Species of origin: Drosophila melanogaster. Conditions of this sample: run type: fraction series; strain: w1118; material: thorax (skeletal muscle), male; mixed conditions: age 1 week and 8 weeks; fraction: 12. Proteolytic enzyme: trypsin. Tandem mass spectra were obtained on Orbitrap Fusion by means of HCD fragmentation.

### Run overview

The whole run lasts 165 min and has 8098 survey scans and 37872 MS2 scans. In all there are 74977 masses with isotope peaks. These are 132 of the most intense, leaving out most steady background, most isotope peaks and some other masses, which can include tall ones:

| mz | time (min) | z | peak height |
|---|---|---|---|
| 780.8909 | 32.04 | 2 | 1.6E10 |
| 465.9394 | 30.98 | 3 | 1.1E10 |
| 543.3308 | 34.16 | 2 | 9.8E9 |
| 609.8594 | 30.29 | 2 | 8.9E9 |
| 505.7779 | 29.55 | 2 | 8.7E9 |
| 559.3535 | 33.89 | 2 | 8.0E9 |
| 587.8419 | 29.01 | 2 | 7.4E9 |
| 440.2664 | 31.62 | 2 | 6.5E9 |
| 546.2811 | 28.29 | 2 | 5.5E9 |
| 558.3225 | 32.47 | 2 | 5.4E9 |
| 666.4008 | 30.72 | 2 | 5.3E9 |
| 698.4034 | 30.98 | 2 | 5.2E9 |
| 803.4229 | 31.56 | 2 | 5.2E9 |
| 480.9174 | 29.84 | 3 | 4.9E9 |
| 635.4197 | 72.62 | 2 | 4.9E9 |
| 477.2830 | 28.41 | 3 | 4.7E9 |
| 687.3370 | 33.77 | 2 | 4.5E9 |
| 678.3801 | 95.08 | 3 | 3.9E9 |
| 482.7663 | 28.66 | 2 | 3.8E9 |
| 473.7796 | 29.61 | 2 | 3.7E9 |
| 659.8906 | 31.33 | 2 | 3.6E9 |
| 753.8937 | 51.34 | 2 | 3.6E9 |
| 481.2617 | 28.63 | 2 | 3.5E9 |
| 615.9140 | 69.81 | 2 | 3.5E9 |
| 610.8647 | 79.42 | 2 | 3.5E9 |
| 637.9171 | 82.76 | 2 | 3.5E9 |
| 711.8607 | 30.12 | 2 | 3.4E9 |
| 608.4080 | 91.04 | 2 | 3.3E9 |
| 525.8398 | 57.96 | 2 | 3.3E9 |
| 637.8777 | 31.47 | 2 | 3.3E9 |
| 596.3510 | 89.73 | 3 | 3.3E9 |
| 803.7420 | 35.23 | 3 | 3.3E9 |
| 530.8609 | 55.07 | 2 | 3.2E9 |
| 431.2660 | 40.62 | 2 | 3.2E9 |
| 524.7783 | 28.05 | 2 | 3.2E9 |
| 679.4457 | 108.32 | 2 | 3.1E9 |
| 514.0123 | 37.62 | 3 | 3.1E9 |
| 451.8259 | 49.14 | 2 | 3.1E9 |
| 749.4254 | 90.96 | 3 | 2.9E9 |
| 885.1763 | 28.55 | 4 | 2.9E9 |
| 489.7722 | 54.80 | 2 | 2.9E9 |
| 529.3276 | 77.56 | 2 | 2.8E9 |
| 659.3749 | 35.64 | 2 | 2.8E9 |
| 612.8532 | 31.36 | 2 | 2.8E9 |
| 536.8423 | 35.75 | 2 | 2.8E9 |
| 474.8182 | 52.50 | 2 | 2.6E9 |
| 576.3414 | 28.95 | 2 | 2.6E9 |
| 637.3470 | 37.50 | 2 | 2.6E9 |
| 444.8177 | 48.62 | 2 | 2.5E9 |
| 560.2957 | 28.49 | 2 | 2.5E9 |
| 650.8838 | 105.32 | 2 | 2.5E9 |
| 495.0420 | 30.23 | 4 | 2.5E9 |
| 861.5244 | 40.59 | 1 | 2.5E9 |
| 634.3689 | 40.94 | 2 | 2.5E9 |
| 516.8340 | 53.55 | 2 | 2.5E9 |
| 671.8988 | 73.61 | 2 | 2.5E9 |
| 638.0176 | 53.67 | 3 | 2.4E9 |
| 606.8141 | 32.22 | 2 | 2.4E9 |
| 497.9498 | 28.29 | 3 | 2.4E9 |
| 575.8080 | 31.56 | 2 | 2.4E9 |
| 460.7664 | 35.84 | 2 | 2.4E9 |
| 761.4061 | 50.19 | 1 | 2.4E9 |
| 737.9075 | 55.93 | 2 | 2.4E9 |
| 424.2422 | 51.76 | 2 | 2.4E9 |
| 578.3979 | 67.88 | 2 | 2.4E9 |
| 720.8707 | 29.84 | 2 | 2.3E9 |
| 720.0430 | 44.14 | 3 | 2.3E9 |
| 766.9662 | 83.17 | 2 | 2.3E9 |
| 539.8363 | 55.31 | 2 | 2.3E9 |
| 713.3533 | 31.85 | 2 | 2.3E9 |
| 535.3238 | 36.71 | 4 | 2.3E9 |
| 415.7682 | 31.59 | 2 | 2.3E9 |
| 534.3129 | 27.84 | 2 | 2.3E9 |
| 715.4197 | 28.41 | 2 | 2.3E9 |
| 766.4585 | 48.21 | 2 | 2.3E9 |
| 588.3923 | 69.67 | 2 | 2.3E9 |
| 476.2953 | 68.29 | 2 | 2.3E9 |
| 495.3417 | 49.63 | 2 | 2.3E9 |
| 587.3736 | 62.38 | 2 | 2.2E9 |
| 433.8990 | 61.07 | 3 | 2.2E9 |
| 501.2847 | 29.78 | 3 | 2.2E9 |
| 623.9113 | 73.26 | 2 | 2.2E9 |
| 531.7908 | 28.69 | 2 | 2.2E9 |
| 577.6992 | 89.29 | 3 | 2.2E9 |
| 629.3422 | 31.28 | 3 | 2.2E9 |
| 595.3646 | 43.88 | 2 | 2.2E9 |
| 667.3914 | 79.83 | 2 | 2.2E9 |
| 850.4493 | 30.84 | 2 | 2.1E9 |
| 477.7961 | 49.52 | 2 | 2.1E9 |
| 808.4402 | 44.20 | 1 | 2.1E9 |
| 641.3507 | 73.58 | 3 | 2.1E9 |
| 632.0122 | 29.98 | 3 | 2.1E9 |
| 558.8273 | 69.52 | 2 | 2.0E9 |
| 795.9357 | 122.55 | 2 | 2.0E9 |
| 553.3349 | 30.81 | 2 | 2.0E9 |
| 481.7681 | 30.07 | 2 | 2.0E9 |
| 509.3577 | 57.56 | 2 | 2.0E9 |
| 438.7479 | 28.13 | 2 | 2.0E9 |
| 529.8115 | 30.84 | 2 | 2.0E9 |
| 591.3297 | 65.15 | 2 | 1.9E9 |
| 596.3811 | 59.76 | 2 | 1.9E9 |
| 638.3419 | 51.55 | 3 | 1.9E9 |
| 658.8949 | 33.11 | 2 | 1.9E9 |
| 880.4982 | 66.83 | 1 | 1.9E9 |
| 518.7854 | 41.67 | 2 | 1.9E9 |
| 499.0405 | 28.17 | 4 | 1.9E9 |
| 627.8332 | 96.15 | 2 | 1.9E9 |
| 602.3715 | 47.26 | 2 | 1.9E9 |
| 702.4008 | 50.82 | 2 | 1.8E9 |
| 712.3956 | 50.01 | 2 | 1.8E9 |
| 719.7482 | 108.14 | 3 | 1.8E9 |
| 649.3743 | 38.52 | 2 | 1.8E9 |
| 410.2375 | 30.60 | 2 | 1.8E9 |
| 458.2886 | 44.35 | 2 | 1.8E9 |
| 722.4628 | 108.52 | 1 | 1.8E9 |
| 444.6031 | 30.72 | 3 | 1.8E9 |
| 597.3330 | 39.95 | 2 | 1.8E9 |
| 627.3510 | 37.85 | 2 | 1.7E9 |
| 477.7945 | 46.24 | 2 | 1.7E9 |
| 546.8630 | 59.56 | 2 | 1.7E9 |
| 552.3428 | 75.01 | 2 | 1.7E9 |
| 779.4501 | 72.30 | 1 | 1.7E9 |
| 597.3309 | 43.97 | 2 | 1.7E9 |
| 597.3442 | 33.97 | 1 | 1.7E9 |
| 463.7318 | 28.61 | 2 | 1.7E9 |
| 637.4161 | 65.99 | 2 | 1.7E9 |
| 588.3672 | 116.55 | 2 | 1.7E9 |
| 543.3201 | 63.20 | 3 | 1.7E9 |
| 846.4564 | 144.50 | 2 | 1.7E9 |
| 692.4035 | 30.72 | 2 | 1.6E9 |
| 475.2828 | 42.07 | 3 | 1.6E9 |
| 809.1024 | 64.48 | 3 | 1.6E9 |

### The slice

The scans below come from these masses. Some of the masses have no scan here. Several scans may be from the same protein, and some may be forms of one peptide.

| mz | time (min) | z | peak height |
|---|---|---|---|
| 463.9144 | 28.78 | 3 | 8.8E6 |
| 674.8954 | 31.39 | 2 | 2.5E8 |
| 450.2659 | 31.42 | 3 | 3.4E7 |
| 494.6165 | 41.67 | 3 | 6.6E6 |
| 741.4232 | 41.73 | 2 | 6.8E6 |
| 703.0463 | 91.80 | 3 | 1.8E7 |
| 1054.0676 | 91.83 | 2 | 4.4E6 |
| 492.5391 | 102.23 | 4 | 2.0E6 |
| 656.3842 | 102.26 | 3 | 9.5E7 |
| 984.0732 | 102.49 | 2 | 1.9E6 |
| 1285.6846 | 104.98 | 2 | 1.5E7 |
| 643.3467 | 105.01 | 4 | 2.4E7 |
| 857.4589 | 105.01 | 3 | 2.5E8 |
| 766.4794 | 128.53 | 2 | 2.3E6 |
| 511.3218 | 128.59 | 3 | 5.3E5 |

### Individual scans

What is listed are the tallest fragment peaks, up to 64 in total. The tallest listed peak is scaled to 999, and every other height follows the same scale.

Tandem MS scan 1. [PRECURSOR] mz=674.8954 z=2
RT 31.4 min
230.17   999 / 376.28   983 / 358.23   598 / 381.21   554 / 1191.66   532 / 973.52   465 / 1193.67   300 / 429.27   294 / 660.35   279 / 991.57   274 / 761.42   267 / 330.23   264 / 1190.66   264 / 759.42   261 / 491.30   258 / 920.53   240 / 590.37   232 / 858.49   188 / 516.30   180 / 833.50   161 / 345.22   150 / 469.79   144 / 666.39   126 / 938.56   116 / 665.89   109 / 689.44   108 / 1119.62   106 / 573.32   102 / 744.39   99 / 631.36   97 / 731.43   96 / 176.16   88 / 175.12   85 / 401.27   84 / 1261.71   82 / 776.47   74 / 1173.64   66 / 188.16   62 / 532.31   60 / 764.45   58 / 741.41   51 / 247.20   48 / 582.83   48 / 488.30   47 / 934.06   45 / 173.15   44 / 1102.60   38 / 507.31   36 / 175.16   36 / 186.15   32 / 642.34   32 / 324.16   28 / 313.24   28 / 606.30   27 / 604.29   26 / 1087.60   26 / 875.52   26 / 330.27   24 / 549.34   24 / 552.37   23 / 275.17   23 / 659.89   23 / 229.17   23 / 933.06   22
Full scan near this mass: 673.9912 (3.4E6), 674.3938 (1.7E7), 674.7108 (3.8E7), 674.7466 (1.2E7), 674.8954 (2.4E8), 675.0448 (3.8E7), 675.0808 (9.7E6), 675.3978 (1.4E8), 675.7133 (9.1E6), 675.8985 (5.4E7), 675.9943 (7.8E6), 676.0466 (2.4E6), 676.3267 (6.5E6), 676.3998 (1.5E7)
Fragment annotation:
* 230.17 = cleaved tag
* 330.23 = a1
* 358.23 = b1
* 376.28 = y1
* 401.27 = a2
* 429.27 = b2
* 488.30 = a3
* 491.30 = y2
* 516.30 = b3
* 573.32 = b4
* 590.37 = y3
* 642.34 = b5-H2O
* 660.35 = b5
* 665.89 = precursor-H2O^2
* 666.39 = precursor-NH3^2
* 689.44 = y4
* 731.43 = a6
* 741.41 = b6-H2O
* 759.42 = b6
* 776.47 = y5
* 833.50 = y6
* 858.49 = b7
* 920.53 = y7
* 973.52 = b8
* 991.57 = y8
Plausible peptides:
1. (+229.16)-QASGSVVDK(+229.16) | 99%

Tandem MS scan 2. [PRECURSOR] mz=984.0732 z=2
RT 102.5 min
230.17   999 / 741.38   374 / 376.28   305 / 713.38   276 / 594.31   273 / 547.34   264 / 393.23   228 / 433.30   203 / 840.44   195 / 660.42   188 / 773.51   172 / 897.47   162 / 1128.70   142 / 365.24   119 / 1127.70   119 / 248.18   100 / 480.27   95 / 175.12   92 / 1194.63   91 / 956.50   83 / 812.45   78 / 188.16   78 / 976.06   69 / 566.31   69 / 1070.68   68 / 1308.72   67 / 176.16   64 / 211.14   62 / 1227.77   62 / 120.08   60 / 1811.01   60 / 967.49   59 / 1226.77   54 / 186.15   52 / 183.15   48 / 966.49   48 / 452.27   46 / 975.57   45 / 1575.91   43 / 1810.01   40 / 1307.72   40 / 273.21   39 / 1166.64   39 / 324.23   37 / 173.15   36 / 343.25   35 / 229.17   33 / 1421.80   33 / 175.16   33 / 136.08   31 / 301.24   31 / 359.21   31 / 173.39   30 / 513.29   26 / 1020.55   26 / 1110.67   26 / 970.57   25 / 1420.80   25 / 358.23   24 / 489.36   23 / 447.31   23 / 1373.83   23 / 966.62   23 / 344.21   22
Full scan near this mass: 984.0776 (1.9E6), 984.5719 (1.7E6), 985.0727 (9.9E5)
Fragment annotation:
* 120.08 = imm F
* 136.08 = imm Y
* 183.15 = PI-CO internal
* 211.14 = PI internal
* 230.17 = cleaved tag
* 324.23 = PIL internal
* 365.24 = a1
* 376.28 = y1
* 393.23 = b1
* 433.30 = y2
* 452.27 = a2
* 480.27 = b2
* 547.34 = y3
* 566.31 = a3
* 594.31 = b3
* 660.42 = y4
* 713.38 = a4
* 741.38 = b4
* 773.51 = y5
* 812.45 = a5
* 840.44 = b5
* 897.47 = b6
* 966.49 = b7-H2O
* 966.62 = y7-NH3
* 1070.68 = y8
* 1110.67 = y9-NH3
* 1127.70 = y9
* 1128.70 = y9 isotope
* 1166.64 = a9
* 1194.63 = b9
* 1226.77 = y10
* 1227.77 = y10 isotope
* 1307.72 = b10
* 1373.83 = y11
* 1420.80 = b11
* 1421.80 = b11 isotope
Plausible peptides:
1. (+229.16)-YSNFVGSPILLNGK(+229.16) | 99%

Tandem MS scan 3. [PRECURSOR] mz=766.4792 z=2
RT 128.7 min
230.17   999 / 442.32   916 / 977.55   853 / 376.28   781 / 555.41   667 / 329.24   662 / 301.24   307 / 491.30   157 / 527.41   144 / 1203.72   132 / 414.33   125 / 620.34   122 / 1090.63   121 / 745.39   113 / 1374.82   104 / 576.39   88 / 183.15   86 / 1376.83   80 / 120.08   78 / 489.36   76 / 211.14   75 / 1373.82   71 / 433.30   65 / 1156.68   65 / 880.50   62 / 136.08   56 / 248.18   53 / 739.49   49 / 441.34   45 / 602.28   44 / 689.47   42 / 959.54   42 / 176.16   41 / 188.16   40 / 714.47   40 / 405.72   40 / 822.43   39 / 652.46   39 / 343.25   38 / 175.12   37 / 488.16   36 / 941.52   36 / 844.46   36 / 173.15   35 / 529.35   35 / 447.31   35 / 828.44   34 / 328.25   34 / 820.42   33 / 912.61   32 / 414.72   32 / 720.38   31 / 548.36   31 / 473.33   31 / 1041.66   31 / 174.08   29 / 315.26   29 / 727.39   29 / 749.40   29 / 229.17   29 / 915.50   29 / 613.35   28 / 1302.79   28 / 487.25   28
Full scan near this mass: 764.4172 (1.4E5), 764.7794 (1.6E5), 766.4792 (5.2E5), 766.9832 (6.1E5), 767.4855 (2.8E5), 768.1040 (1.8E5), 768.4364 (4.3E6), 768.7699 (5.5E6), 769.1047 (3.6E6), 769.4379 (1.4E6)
Fragment annotation:
* 120.08 = imm F
* 183.15 = LP-CO internal
* 211.14 = LP internal
* 230.17 = cleaved tag
* 301.24 = a1
* 329.24 = b1
* 376.28 = y1
* 414.33 = a2
* 442.32 = b2
* 487.25 = PIFE internal
* 491.30 = y2
* 527.41 = a3
* 555.41 = b3
* 602.28 = PIFED internal
* 620.34 = y3
* 652.46 = b4
* 749.40 = y4-H2O
* 880.50 = y5
* 912.61 = b6
* 959.54 = y6-H2O
* 977.55 = y6
* 1041.66 = b7
* 1090.63 = y7
* 1156.68 = b8
* 1203.72 = y8
Plausible peptides:
1. (+229.16)-VLLPIFEDK(+229.16) | 99%

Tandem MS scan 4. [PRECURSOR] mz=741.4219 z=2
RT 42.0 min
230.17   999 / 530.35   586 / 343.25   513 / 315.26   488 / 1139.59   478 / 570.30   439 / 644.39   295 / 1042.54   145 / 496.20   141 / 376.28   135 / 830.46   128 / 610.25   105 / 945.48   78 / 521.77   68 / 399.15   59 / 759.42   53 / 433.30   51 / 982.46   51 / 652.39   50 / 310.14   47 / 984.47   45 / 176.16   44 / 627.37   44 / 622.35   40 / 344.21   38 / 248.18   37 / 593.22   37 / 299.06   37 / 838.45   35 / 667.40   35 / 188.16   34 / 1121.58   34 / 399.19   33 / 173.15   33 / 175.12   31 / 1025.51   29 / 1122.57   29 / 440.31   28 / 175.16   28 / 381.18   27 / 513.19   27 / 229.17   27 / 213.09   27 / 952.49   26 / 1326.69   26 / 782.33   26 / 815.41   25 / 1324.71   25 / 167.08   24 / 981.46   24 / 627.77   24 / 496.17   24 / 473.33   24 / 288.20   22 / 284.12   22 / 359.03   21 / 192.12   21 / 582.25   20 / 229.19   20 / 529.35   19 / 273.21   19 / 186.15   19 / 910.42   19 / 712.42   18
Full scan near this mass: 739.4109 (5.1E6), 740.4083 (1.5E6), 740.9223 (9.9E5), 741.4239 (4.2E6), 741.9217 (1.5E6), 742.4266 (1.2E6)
Fragment annotation:
* 213.09 = PD internal
* 230.17 = cleaved tag
* 284.12 = PDA internal
* 310.14 = PPD internal
* 315.26 = a1
* 343.25 = b1
* 376.28 = y1
* 381.18 = PPDA internal
* 399.15 = PDAD internal
* 433.30 = y2
* 440.31 = b2
* 496.20 = PPDAD internal
* 513.19 = PDADN internal
* 521.77 = y8^2
* 530.35 = y3
* 570.30 = y9^2
* 610.25 = PPDADN internal
* 627.37 = y4-NH3
* 644.39 = y4
* 652.39 = b4
* 759.42 = y5
* 830.46 = y6
* 838.45 = b6
* 945.48 = y7
* 952.49 = b7
* 1025.51 = y8-NH3
* 1042.54 = y8
* 1121.58 = y9-H2O
* 1122.57 = y9-NH3
* 1139.59 = y9
Plausible peptides:
1. (+229.16)-IPPDADNPGK(+229.16) | 99%

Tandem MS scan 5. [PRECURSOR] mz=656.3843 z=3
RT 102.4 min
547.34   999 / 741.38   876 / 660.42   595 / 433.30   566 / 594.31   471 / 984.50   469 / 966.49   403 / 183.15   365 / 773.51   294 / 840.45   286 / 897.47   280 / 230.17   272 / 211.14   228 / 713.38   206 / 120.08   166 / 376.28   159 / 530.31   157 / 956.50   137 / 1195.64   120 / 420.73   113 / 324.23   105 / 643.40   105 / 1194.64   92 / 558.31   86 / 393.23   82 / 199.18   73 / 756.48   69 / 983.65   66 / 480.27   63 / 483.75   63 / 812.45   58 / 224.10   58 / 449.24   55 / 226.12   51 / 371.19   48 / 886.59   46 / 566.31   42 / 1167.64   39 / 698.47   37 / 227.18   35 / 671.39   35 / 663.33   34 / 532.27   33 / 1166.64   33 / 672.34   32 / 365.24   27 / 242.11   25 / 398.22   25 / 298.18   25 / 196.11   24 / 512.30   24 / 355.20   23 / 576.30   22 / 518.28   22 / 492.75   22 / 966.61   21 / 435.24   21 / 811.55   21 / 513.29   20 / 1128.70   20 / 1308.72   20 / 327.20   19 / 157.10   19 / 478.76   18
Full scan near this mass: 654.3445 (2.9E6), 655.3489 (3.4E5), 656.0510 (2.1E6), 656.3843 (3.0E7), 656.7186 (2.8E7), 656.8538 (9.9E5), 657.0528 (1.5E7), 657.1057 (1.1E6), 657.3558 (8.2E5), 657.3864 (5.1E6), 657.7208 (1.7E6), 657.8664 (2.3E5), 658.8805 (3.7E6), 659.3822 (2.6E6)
The same neutral mass as scan 2, at another charge and at about the same time. Shared peaks include that scan's b5, b6, b9, y1, y2, y3, y4 and y5.
Fragment annotation:
* 120.08 = imm F
* 157.10 = VG internal
* 183.15 = PI-CO internal
* 199.18 = IL-CO internal
* 211.14 = PI internal
* 224.10 = GSP-H2O internal
* 227.18 = IL internal
* 230.17 = cleaved tag
* 242.11 = GSP internal
* 298.18 = SPI internal
* 324.23 = PIL internal
* 355.20 = GSPI internal
* 365.24 = a1
* 376.28 = y1
* 393.23 = b1
* 433.30 = y2
* 480.27 = b2
* 530.31 = y3-NH3
* 547.34 = y3
* 566.31 = a3
* 576.30 = b3-H2O
* 594.31 = b3
* 643.40 = y4-NH3
* 660.42 = y4
* 713.38 = a4
* 741.38 = b4
* 756.48 = y5-NH3
* 773.51 = y5
* 812.45 = a5
* 840.45 = b5
* 886.59 = y6
* 897.47 = b6
* 956.50 = a7
* 966.49 = b7-H2O
* 966.61 = y7-NH3
* 983.65 = y7
* 984.50 = b7
* 1166.64 = a9
* 1167.64 = a9 isotope
* 1194.64 = b9
* 1195.64 = b9 isotope
Plausible peptides:
1. (+229.16)-YSNFVGSPILLNGK(+229.16) | 99%

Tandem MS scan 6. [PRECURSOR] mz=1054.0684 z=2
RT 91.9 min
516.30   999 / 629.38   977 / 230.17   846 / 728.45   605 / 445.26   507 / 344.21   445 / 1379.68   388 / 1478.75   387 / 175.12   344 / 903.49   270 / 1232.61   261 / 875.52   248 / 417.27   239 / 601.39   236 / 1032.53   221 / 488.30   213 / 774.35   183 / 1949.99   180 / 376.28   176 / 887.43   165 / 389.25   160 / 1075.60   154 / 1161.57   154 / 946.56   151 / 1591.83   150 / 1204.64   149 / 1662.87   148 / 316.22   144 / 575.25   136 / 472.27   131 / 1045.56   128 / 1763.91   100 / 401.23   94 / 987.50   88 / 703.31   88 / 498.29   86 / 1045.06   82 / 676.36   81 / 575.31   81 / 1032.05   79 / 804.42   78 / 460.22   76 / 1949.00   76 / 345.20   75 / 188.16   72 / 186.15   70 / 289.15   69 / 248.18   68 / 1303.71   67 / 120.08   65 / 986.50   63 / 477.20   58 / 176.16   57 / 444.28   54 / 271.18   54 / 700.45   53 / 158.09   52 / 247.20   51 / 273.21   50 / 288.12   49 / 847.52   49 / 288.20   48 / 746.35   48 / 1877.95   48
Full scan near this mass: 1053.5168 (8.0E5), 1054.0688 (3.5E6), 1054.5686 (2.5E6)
Fragment annotation:
* 120.08 = imm F
* 158.09 = y1-NH3
* 175.12 = y1
* 230.17 = cleaved tag
* 271.18 = y2-NH3
* 288.12 = TGE internal
* 288.20 = y2
* 316.22 = a1
* 344.21 = b1
* 389.25 = y3
* 417.27 = a2
* 445.26 = b2
* 477.20 = FAEE internal
* 488.30 = a3
* 498.29 = b3-H2O
* 516.30 = b3
* 575.31 = y5
* 601.39 = a4
* 629.38 = b4
* 676.36 = y6
* 700.45 = a5
* 728.45 = b5
* 804.42 = y7
* 847.52 = a6
* 875.52 = b6
* 903.49 = y8
* 946.56 = b7
* 1032.53 = y9
* 1045.06 = precursor-H2O^2
* 1045.56 = precursor-NH3^2
* 1075.60 = b8
* 1161.57 = y10
* 1204.64 = b9
* 1232.61 = y11
* 1303.71 = b10
* 1379.68 = y12
* 1478.75 = y13
* 1591.83 = y14
* 1662.87 = y15
* 1763.91 = y16
Plausible peptides:
1. (+229.16)-NTAIVFAEEVQTGETLR | 99%

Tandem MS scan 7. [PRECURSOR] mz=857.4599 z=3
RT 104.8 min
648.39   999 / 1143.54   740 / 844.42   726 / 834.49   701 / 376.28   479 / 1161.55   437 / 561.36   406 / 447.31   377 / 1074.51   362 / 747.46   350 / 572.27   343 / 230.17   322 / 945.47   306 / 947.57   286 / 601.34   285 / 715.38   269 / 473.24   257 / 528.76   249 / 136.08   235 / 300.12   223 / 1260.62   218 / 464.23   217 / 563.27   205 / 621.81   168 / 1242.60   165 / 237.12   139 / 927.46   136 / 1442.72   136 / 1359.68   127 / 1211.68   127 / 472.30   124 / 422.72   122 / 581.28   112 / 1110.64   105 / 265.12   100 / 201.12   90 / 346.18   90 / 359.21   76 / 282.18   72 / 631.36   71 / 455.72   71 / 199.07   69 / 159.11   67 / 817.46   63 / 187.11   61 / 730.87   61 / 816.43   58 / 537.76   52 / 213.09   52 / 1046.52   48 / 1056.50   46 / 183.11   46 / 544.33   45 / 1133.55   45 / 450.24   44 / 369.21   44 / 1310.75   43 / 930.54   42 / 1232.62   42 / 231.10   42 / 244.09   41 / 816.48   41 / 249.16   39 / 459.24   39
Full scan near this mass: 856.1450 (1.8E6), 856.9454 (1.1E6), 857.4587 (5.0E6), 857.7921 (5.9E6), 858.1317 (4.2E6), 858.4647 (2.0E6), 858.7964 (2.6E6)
Fragment annotation:
* 136.08 = imm Y
* 159.11 = SV-CO internal
* 183.11 = VT-H2O internal
* 187.11 = SV internal
* 201.12 = VT internal
* 213.09 = ET-H2O internal
* 230.17 = cleaved tag
* 231.10 = ET internal
* 237.12 = TY-CO internal
* 244.09 = EN internal
* 265.12 = TY internal
* 359.21 = b1
* 376.28 = y1
* 447.31 = y2
* 472.30 = b2
* 544.33 = y3-NH3
* 561.36 = y3
* 601.34 = b3
* 631.36 = y4-NH3
* 648.39 = y4
* 715.38 = b4
* 747.46 = y5
* 816.43 = a5
* 816.48 = y6-H2O
* 817.46 = y6-NH3
* 834.49 = y6
* 844.42 = b5
* 927.46 = b6-H2O
* 930.54 = y7-NH3
* 945.47 = b6
* 947.57 = y7
* 1046.52 = a7
* 1056.50 = b7-H2O
* 1074.51 = b7
* 1110.64 = y8
* 1133.55 = a8
* 1143.54 = b8-H2O
* 1161.55 = b8
* 1211.68 = y9
* 1232.62 = a9
* 1242.60 = b9-H2O
* 1260.62 = b9
* 1310.75 = y10
* 1359.68 = b10
* 1442.72 = b11-H2O
Plausible peptides:
1. (+229.16)-ELENETESVVTYLSVSNAK(+229.16) | 99%

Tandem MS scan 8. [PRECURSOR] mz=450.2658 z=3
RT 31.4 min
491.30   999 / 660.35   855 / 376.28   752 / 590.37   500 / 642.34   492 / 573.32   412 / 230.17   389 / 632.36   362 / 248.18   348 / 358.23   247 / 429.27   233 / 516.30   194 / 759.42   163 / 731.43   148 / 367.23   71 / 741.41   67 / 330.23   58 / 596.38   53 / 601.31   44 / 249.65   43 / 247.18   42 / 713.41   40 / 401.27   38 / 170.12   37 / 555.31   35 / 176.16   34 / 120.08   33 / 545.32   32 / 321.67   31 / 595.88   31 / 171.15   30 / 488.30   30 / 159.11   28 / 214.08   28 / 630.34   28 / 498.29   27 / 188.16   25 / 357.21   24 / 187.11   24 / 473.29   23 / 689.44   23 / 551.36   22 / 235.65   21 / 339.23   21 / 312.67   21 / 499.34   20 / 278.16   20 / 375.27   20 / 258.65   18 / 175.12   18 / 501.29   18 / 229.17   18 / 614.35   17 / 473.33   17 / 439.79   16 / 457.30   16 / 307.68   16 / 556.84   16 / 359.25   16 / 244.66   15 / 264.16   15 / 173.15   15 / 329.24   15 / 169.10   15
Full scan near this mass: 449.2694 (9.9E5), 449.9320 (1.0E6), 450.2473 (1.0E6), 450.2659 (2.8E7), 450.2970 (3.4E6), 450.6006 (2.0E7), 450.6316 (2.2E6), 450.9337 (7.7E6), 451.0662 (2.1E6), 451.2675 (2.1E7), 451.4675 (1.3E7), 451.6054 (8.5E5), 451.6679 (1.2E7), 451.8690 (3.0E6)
Same neutral mass as scan 1, at another charge and at about the same time. Shared peaks include that scan's b3, b4, b5, b6, y1, y2, y3 and y4.
Fragment annotation:
* 159.11 = SV-CO internal
* 169.10 = SV-H2O internal
* 187.11 = SV internal
* 230.17 = cleaved tag
* 330.23 = a1
* 358.23 = b1
* 359.25 = y1-NH3
* 376.28 = y1
* 401.27 = a2
* 429.27 = b2
* 473.29 = y2-H2O
* 488.30 = a3
* 491.30 = y2
* 498.29 = b3-H2O
* 516.30 = b3
* 545.32 = a4
* 555.31 = b4-H2O
* 573.32 = b4
* 590.37 = y3
* 632.36 = a5
* 642.34 = b5-H2O
* 660.35 = b5
* 689.44 = y4
* 731.43 = a6
* 741.41 = b6-H2O
* 759.42 = b6
Plausible peptides:
1. (+229.16)-QASGSVVDK(+229.16) | 99%

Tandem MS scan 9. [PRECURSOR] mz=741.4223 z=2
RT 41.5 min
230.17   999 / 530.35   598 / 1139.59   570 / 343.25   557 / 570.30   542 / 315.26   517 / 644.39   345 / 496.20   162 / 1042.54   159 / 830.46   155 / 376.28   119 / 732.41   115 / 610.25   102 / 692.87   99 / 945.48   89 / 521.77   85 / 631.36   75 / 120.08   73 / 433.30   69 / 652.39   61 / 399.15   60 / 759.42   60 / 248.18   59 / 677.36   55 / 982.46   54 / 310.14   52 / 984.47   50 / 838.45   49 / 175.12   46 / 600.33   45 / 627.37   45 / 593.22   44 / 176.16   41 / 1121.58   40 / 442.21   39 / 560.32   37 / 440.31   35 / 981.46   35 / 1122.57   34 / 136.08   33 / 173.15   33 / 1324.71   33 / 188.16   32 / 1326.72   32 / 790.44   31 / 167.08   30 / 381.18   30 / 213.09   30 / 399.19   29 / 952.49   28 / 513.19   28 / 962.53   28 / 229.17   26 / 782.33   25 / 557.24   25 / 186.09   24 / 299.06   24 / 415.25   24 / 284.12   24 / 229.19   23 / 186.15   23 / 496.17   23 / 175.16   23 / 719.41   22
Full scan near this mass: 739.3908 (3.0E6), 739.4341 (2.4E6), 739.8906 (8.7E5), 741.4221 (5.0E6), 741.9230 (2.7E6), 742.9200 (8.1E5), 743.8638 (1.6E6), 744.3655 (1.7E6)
The same precursor as scan 4 and at about the same time. Shared peaks include scan 4's y4, y5, y6, y7, y8, y8^2, y9 and y9^2.
Fragment annotation:
* 213.09 = PD internal
* 230.17 = cleaved tag
* 284.12 = PDA internal
* 310.14 = PPD internal
* 315.26 = a1
* 343.25 = b1
* 376.28 = y1
* 381.18 = PPDA internal
* 399.15 = PDAD internal
* 433.30 = y2
* 440.31 = b2
* 496.20 = PPDAD internal
* 513.19 = PDADN internal
* 521.77 = y8^2
* 530.35 = y3
* 570.30 = y9^2
* 610.25 = PPDADN internal
* 627.37 = y4-NH3
* 644.39 = y4
* 652.39 = b4
* 732.41 = precursor-H2O^2
* 759.42 = y5
* 830.46 = y6
* 838.45 = b6
* 945.48 = y7
* 952.49 = b7
* 1042.54 = y8
* 1121.58 = y9-H2O
* 1122.57 = y9-NH3
* 1139.59 = y9
Plausible peptides:
1. (+229.16)-IPPDADNPGK(+229.16) | 99%

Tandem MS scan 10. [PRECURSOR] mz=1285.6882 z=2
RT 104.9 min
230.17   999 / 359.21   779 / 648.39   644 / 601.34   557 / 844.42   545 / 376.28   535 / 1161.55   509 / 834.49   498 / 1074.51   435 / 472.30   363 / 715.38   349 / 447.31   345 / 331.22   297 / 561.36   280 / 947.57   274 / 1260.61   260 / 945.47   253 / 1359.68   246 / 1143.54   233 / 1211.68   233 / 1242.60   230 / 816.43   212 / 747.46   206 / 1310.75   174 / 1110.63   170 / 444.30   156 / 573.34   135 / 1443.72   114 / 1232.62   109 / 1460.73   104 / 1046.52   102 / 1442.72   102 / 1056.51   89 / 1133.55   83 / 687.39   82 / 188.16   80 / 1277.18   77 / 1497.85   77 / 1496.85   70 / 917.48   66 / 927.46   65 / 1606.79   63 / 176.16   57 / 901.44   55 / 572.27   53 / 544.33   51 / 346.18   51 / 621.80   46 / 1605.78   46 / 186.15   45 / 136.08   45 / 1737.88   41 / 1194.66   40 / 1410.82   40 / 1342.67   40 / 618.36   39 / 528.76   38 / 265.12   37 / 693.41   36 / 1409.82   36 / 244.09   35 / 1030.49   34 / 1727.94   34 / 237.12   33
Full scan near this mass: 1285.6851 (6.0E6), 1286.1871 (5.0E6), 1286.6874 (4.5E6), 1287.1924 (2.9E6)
Same neutral mass as scan 7, in a different charge state and at about the same time. Shared peaks include that scan's y3, y4, y5, y6, y7, y8, y9 and y10.
Fragment annotation:
* 136.08 = imm Y
* 230.17 = cleaved tag
* 237.12 = TY-CO internal
* 244.09 = EN internal
* 265.12 = TY internal
* 331.22 = a1
* 359.21 = b1
* 376.28 = y1
* 444.30 = a2
* 447.31 = y2
* 472.30 = b2
* 544.33 = y3-NH3
* 561.36 = y3
* 573.34 = a3
* 601.34 = b3
* 648.39 = y4
* 687.39 = a4
* 715.38 = b4
* 747.46 = y5
* 816.43 = a5
* 834.49 = y6
* 844.42 = b5
* 917.48 = a6
* 927.46 = b6-H2O
* 945.47 = b6
* 947.57 = y7
* 1046.52 = a7
* 1056.51 = b7-H2O
* 1074.51 = b7
* 1110.63 = y8
* 1133.55 = a8
* 1143.54 = b8-H2O
* 1161.55 = b8
* 1194.66 = y9-NH3
* 1211.68 = y9
* 1232.62 = a9
* 1242.60 = b9-H2O
* 1260.61 = b9
* 1277.18 = precursor-NH3^2
* 1310.75 = y10
* 1342.67 = b10-NH3
* 1359.68 = b10
* 1409.82 = y11
* 1410.82 = y11 isotope
* 1442.72 = b11-H2O
* 1443.72 = b11-H2O isotope
* 1460.73 = b11
* 1496.85 = y12
* 1497.85 = y12 isotope
* 1605.78 = b12-H2O
* 1606.79 = b12-H2O isotope
Plausible peptides:
1. (+229.16)-ELENETESVVTYLSVSNAK(+229.16) | 99%

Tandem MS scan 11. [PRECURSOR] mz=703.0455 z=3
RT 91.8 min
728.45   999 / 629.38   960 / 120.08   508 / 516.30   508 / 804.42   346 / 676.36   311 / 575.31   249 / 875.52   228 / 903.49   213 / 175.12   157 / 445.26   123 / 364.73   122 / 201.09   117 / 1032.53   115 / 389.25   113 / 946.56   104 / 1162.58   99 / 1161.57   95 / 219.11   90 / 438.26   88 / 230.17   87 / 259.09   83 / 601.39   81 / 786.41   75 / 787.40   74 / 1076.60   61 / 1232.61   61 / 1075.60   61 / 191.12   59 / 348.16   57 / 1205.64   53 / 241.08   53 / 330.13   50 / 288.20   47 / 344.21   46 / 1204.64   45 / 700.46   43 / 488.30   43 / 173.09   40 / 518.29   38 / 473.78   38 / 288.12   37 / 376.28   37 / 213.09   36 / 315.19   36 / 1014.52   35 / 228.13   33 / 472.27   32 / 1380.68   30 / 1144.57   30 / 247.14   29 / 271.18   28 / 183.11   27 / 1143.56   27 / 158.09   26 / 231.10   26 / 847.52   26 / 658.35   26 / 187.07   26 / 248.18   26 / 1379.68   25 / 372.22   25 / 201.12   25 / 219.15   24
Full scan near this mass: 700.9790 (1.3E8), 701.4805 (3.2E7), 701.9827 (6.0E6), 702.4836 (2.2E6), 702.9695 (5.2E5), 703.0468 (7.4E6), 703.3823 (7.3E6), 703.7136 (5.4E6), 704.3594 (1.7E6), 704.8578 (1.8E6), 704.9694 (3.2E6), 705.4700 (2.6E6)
Same neutral mass as scan 6, in a different charge state and at about the same time. Recurring here: that scan's y5, y6, y7, y8, y9, y10, y11 and y12.
Fragment annotation:
* 120.08 = imm F
* 158.09 = y1-NH3
* 173.09 = TA internal
* 175.12 = y1
* 187.07 = GE internal
* 191.12 = FA-CO internal
* 201.09 = AE internal
* 213.09 = ET-H2O internal
* 219.11 = FA internal
* 219.15 = VF-CO internal
* 228.13 = VQ internal
* 230.17 = cleaved tag
* 231.10 = ET internal
* 241.08 = EE-H2O internal
* 247.14 = VF internal
* 259.09 = EE internal
* 271.18 = y2-NH3
* 288.12 = TGE internal
* 288.20 = y2
* 330.13 = AEE internal
* 344.21 = b1
* 348.16 = FAE internal
* 372.22 = y3-NH3
* 389.25 = y3
* 445.26 = b2
* 488.30 = a3
* 516.30 = b3
* 518.29 = y4
* 575.31 = y5
* 601.39 = a4
* 629.38 = b4
* 658.35 = y6-H2O
* 676.36 = y6
* 700.46 = a5
* 728.45 = b5
* 786.41 = y7-H2O
* 787.40 = y7-NH3
* 804.42 = y7
* 847.52 = a6
* 875.52 = b6
* 903.49 = y8
* 946.56 = b7
* 1014.52 = y9-H2O
* 1032.53 = y9
* 1075.60 = b8
* 1076.60 = b8 isotope
* 1143.56 = y10-H2O
* 1144.57 = y10-H2O isotope
* 1161.57 = y10
* 1162.58 = y10 isotope
* 1204.64 = b9
* 1205.64 = b9 isotope
* 1232.61 = y11
* 1379.68 = y12
* 1380.68 = y12 isotope
Plausible peptides:
1. (+229.16)-NTAIVFAEEVQTGETLR | 99%

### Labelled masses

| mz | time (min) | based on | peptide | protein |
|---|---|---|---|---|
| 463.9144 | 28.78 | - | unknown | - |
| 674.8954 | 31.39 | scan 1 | (+229.16)-QASGSVVDK(+229.16) | Trap1 |
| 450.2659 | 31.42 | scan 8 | (+229.16)-QASGSVVDK(+229.16) | Trap1 |
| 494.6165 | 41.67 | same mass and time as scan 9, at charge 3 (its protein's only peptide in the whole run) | (+229.16)-IPPDADNPGK(+229.16) | RE35169p (D2NUK0) (rests on one peptide) |
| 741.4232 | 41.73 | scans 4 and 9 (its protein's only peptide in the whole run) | (+229.16)-IPPDADNPGK(+229.16) | RE35169p (D2NUK0) (rests on one peptide) |
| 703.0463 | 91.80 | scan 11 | (+229.16)-NTAIVFAEEVQTGETLR | Gp210 |
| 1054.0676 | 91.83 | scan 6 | (+229.16)-NTAIVFAEEVQTGETLR | Gp210 |
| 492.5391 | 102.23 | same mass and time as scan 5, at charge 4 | (+229.16)-YSNFVGSPILLNGK(+229.16) | Trap1 |
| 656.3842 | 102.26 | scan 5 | (+229.16)-YSNFVGSPILLNGK(+229.16) | Trap1 |
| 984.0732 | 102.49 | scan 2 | (+229.16)-YSNFVGSPILLNGK(+229.16) | Trap1 |
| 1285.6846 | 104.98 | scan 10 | (+229.16)-ELENETESVVTYLSVSNAK(+229.16) | Taldo |
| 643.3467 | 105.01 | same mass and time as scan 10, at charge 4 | (+229.16)-ELENETESVVTYLSVSNAK(+229.16) | Taldo |
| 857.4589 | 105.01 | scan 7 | (+229.16)-ELENETESVVTYLSVSNAK(+229.16) | Taldo |
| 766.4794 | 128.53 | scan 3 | (+229.16)-VLLPIFEDK(+229.16) | Gp210 |
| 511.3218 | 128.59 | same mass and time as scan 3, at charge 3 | (+229.16)-VLLPIFEDK(+229.16) | Gp210 |

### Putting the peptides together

- Scans 1, 2, 5 and 8: 2 peptides of Heat shock protein 75 kDa, mitochondrial (Trap1, A1Z6L9). These scans cover residues 57-65 and 265-278 of its 691 residues.
- Scans 3, 6 and 11: 2 peptides of Nuclear pore membrane glycoprotein 210 (Gp210, A1Z6H7). These scans cover residues 28-36 and 88-104 of its 1876 residues.